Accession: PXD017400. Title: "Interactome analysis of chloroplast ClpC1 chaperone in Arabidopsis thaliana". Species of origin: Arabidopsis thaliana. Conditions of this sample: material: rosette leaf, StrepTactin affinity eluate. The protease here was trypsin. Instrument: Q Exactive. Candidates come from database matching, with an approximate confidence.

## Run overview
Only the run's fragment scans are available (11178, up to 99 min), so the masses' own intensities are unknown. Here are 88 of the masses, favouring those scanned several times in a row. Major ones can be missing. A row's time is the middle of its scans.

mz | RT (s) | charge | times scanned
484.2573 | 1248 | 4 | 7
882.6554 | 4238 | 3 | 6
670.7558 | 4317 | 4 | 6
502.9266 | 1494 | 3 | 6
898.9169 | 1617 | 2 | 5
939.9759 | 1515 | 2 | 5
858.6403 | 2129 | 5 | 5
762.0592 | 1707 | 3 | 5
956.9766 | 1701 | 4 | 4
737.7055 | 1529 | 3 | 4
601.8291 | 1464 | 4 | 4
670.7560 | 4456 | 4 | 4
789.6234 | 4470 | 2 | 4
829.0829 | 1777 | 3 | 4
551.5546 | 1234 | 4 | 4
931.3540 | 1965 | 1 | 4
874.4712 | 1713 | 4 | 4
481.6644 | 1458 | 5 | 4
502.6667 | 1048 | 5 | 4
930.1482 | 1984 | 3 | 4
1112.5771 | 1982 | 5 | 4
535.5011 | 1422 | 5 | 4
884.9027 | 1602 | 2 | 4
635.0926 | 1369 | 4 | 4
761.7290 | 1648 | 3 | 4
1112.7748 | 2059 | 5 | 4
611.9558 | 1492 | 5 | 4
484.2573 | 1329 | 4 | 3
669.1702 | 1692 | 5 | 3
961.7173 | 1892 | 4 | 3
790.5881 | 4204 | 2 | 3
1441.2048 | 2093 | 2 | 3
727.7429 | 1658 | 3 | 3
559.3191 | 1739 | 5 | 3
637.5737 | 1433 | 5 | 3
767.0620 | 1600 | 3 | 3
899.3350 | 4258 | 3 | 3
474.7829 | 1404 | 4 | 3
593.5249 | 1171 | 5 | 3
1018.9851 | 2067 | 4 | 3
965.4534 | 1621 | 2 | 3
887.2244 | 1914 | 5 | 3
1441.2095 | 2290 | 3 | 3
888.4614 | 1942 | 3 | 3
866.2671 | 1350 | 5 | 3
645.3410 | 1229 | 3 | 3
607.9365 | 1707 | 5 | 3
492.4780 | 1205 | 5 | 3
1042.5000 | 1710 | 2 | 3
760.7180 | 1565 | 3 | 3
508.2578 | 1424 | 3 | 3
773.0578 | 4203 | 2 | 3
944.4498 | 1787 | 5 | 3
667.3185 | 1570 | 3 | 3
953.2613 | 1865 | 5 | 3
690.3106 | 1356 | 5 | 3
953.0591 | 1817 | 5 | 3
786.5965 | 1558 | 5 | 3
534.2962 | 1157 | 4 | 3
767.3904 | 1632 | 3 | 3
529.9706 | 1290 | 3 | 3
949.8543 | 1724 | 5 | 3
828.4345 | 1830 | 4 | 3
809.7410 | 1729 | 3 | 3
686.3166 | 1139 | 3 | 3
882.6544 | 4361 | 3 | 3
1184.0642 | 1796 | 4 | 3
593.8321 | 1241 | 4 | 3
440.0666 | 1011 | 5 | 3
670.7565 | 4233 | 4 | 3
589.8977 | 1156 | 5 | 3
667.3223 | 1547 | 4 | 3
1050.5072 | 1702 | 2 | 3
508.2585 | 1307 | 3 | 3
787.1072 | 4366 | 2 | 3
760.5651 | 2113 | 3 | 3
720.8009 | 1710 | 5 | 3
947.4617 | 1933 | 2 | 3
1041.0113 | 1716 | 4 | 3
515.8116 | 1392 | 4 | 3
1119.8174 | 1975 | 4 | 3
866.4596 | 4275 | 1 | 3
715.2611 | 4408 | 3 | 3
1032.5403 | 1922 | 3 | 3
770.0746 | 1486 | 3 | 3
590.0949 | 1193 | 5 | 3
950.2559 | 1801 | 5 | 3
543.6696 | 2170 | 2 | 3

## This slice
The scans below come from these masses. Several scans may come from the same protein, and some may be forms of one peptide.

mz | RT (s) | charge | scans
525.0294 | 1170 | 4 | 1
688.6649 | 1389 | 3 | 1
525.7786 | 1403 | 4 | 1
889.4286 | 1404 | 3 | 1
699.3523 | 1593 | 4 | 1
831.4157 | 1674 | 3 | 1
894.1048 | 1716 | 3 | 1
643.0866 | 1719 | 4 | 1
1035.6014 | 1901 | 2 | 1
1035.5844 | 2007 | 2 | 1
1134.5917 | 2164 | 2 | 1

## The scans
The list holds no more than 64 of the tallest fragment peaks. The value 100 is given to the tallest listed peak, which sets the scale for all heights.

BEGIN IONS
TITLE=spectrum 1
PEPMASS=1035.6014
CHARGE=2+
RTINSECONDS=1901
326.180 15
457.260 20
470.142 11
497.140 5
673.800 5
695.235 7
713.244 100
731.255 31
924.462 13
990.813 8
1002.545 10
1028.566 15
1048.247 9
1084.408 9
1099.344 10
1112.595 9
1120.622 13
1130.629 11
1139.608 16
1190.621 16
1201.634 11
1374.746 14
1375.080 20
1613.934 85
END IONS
Assignments: {"1613.934": "b14", "457.260": "y4", "1130.629": "b9", "1002.545": "b8"}
Interpretation: ELRQLNFTKIVSLAPEVL
Assignment confidence: low, 60%
Protein: Large ribosomal subunit protein uL14c (rpl14, P56792), if the peptide is right

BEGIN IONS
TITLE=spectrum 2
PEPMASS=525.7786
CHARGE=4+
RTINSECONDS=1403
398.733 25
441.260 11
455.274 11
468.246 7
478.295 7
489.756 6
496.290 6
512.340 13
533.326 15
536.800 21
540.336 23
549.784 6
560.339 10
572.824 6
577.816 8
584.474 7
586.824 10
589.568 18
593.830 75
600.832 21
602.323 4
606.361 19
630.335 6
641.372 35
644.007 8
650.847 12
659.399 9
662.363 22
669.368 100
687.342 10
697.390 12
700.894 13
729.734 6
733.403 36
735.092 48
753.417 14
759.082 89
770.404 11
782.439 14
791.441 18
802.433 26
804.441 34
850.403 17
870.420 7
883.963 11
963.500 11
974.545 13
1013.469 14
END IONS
Assignments: {"733.403": "y6", "804.441": "y7", "802.433": "y15^2+", "662.363": "y5", "533.326": "y4", "974.545": "y9", "963.500": "b18^2+", "883.963": "y16^2+", "644.007": "y17^3+"}
Interpretation: GLYYGTRESVGLAAEMVKR
Assignment confidence: very high, 99%
Protein: hypothetical protein (At3g29240, A0A384KBC8)

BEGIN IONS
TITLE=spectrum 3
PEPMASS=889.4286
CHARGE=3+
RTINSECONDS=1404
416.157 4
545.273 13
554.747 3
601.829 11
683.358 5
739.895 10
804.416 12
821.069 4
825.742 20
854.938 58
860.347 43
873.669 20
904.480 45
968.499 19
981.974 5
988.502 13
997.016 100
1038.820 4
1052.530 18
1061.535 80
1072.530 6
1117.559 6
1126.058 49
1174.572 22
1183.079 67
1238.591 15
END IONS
Assignments: {"997.016": "y17^2+", "1061.535": "y18^2+", "1183.079": "y20^2+", "854.938": "y14^2+", "1126.058": "y19^2+", "904.480": "y15^2+", "1174.572": "y20-NH3^2+", "968.499": "y16^2+", "1052.530": "y18-H2O^2+", "1238.591": "y21-NH3^2+", "988.502": "y17-NH3^2+", "545.273": "y9^2+", "804.416": "y13^2+", "601.829": "y10^2+", "739.895": "y12^2+", "1072.530": "y9-NH3", "683.358": "y11^2+", "416.157": "b3"}
Interpretation: (+42.01)-MQNEEGQVTELYIPRKC(+57.02)SATNR
Assignment confidence: very high, 99%
Protein: Small ribosomal subunit protein eS21y (RPS21C, Q3E902)

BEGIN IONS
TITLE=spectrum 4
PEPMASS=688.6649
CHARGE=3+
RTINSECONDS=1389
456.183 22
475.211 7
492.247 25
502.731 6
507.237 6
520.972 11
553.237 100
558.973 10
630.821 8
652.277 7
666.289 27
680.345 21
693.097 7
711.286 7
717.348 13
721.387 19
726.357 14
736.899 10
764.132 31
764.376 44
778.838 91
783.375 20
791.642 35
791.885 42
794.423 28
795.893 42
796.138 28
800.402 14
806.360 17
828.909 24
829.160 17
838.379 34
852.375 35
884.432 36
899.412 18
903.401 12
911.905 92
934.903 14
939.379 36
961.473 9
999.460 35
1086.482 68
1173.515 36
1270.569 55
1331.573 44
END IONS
Assignments: {"553.237": "internal PPGWD", "911.905": "y17^2+", "1086.482": "y10", "1270.569": "y12", "884.432": "y8", "1173.515": "y11", "999.460": "y9", "794.423": "b7", "492.247": "y4", "783.375": "y7", "726.357": "y6", "903.401": "y17-NH3^2+", "961.473": "b9-NH3", "475.211": "y4-NH3"}
Interpretation: IKPPGWDPSSDTGPHPQFT
Assignment confidence: very high, 99%
Protein: Probable inactive shikimate kinase like 2, chloroplastic (SKL2, O82290)

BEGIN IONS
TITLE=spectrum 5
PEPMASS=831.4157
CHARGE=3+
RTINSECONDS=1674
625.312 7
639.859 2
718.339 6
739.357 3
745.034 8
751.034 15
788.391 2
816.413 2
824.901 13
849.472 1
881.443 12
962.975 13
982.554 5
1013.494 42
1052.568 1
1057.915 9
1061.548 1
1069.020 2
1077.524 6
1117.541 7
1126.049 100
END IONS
Assignments: {"1126.049": "y20^2+", "1013.494": "y18^2+", "751.034": "y20^3+", "962.975": "y17^2+", "824.901": "y15^2+", "881.443": "y16^2+", "625.312": "y11^2+", "1077.524": "y19^2+", "718.339": "y13^2+", "1069.020": "y19-NH3^2+"}
Interpretation: IQPQTYLNVADNSGARELMCIR
Assignment confidence: high, 90%
Protein: Large ribosomal subunit protein uL14c (rpl14, P56792)

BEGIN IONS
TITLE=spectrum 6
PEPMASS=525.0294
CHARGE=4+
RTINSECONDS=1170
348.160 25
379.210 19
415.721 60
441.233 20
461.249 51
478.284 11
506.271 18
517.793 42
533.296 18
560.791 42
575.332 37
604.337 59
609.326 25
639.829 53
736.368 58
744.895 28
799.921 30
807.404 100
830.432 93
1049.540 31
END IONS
Assignments: {"807.404": "y7", "736.368": "y6", "639.829": "y13^2+", "560.791": "y11^2+", "1049.540": "y10", "799.921": "y16-H2O^2+", "744.895": "y15^2+", "609.326": "b5", "379.210": "internal IHQ", "506.271": "y4"}
Interpretation: VMIHQPLGTAGGKATEMSIR
Assignment confidence: high, 90%
Protein: ATP-dependent Clp protease proteolytic subunit 3, chloroplastic (CLPP3, Q9SXJ6)

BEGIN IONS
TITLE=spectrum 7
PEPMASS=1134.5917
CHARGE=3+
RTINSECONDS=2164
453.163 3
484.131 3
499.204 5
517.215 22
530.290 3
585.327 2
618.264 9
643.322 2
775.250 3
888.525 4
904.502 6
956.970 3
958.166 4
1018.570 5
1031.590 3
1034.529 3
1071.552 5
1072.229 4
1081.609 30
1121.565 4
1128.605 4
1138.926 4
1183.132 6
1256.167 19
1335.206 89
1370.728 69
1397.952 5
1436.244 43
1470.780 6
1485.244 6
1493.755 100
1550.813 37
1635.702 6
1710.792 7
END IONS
Assignments: {"1493.755": "y27^2+", "1335.206": "y24^2+", "1370.728": "y25^2+", "1436.244": "y26^2+", "1081.609": "y19^2+", "1256.167": "y22^2+", "1485.244": "y27-NH3^2+", "1470.780": "y14", "1071.552": "b20^2+", "888.525": "y8", "530.290": "b5", "956.970": "b17-H2O^2+", "643.322": "b6-H2O"}
Interpretation: STILDMAGTFSDKRLFFGGPLEEGLFLVSPR at M+1
Assignment confidence: high, 90%
Protein: hypothetical protein (At3g29240, A0A384KBC8)

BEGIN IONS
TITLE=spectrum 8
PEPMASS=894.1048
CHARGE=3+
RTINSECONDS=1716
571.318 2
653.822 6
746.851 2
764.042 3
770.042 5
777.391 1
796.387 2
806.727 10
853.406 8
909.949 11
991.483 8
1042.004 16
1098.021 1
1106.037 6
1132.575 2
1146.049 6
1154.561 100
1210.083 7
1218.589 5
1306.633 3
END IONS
Assignments: {"1154.561": "y20^2+", "1042.004": "y18^2+", "909.949": "y16^2+", "991.483": "y17^2+", "853.406": "y15^2+", "1210.083": "y21-NH3^2+", "1146.049": "y20-NH3^2+", "653.822": "y11^2+", "1106.037": "y19^2+", "1218.589": "y21^2+", "770.042": "y20^3+", "1306.633": "y11", "746.851": "y13^2+", "796.387": "y14^2+"}
Interpretation: MIQPQTYLNVADNSGARELMC(+57.02)IR
Assignment confidence: high, 90%
Protein: Large ribosomal subunit protein uL14c (rpl14, P56792)

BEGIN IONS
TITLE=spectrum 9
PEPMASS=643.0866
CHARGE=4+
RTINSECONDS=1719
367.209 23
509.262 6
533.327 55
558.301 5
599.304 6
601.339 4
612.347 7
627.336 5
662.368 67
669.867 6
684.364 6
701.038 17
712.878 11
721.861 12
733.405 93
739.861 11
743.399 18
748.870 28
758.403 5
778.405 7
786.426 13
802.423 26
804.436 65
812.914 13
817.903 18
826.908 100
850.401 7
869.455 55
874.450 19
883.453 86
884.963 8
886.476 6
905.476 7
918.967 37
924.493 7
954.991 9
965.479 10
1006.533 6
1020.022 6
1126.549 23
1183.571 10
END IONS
Compared with scan 2, the neutral mass is about 469.23 Da heavier. The peaks in common include that scan's y4, y5, y6, y7 and y15^2+.
Assignments: {"826.908": "b15^2+", "733.405": "y6", "883.453": "b16^2+", "662.368": "y5", "804.436": "y7", "533.327": "y4", "918.967": "b17^2+", "748.870": "b13^2+", "802.423": "y15^2+", "367.209": "y6^2+", "874.450": "b16-H2O^2+", "743.399": "y20^3+", "817.903": "b15-H2O^2+", "786.426": "y7-H2O", "739.861": "b13-H2O^2+", "965.479": "y17^2+", "509.262": "b5-H2O"}
Interpretation: (-17.03)-QVMKGLYYGTRESVGLAAEMVKR
Assignment confidence: high, 90%
Protein: hypothetical protein (At3g29240, A0A384KBC8)

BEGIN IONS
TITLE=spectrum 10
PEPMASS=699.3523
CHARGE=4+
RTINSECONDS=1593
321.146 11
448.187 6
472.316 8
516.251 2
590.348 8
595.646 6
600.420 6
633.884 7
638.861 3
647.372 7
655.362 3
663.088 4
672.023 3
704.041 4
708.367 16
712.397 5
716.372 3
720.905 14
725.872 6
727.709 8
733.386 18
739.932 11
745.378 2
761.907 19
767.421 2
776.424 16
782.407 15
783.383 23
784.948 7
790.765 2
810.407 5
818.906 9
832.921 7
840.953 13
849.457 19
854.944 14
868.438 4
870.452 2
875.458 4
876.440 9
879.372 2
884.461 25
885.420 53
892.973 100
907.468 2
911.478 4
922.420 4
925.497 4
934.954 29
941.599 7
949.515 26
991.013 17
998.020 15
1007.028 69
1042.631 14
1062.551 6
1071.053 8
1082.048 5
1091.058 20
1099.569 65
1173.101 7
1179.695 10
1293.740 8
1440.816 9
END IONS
Assignments: {"892.973": "y15^2+", "1007.028": "y17^2+", "1099.569": "y19^2+", "949.515": "y16^2+", "884.461": "y15-NH3^2+", "1091.058": "y19-NH3^2+", "849.457": "y14^2+", "733.386": "y19^3+", "776.424": "y13-NH3^2+", "782.407": "y20^3+", "998.020": "y17-H2O^2+", "720.905": "y12^2+", "1042.631": "y9", "840.953": "y14-NH3^2+", "1179.695": "y10", "1440.816": "y12", "1293.740": "y11", "1071.053": "y18^2+", "590.348": "y10^2+", "472.316": "y4", "784.948": "y13^2+", "647.372": "y11^2+", "941.599": "y8", "1173.101": "y20^2+", "595.646": "y15^3+", "1062.551": "y18-NH3^2+", "600.420": "y5", "712.397": "y12-NH3^2+", "638.861": "y11-NH3^2+", "879.372": "b9-H2O", "870.452": "y22^3+"}
Interpretation: GAGYTFGQDISEQFNHTNNLKLIAR
Assignment confidence: very high, 99%
Protein: Serine/threonine-protein phosphatase PP2A-3 catalytic subunit (PP2A3, Q07100) (or a close relative)

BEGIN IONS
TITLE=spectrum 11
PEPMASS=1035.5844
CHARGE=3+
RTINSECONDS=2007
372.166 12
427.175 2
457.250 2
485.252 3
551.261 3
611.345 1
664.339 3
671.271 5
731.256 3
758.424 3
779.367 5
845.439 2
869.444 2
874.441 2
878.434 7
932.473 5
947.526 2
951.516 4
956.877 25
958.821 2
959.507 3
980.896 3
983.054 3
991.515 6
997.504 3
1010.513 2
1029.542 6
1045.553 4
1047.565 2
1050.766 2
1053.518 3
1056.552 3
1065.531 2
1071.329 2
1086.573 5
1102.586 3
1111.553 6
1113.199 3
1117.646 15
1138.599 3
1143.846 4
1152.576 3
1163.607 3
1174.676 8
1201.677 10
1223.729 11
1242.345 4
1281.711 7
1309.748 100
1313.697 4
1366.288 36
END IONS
Assignments: {"1309.748": "y24^2+", "1366.288": "y25^2+", "956.877": "y26^3+", "1117.646": "y20^2+", "372.166": "b3", "1223.729": "y22^2+", "1313.697": "y11", "983.054": "y17^2+", "485.252": "b4", "869.444": "b8"}
Interpretation: YAHIGDVIVAVIKEAIPNTPLERSEVIR at M+2
Assignment confidence: low, 60%
Protein: Large ribosomal subunit protein uL14c (rpl14, P56792), if the peptide is right

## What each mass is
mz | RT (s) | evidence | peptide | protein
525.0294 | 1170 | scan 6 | VMIHQPLGTAGGKATEMSIR | CLPP3
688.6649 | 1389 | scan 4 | IKPPGWDPSSDTGPHPQFT | SKL2
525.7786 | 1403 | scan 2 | GLYYGTRESVGLAAEMVKR | hypothetical protein (A0A384KBC8)
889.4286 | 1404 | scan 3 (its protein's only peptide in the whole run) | (+42.01)-MQNEEGQVTELYIPRKC(+57.02)SATNR | RPS21C (rests on one peptide)
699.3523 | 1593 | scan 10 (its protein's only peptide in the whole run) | GAGYTFGQDISEQFNHTNNLKLIAR | PP2A3 (or a close relative) (rests on one peptide)
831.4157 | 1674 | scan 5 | IQPQTYLNVADNSGARELMCIR | rpl14
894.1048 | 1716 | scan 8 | MIQPQTYLNVADNSGARELMC(+57.02)IR | rpl14
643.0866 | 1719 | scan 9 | (-17.03)-QVMKGLYYGTRESVGLAAEMVKR | hypothetical protein (A0A384KBC8)
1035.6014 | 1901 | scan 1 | ELRQLNFTKIVSLAPEVL (uncertain) | rpl14, if the peptide is right
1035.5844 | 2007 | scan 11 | YAHIGDVIVAVIKEAIPNTPLERSEVIR at M+2 (uncertain) | rpl14, if the peptide is right
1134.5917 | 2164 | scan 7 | STILDMAGTFSDKRLFFGGPLEEGLFLVSPR at M+1 | hypothetical protein (A0A384KBC8)

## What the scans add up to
- Scans 2, 7 and 9: 3 peptides of hypothetical protein (At3g29240, A0A384KBC8). These scans cover residues 182-212 and 227-249 of its 317 residues.
- Scans 5 and 8: 2 peptides of Large ribosomal subunit protein uL14c (rpl14, P56792). These scans cover residues 1-23 of its 122 residues. Scans 1 and 11 may belong here too.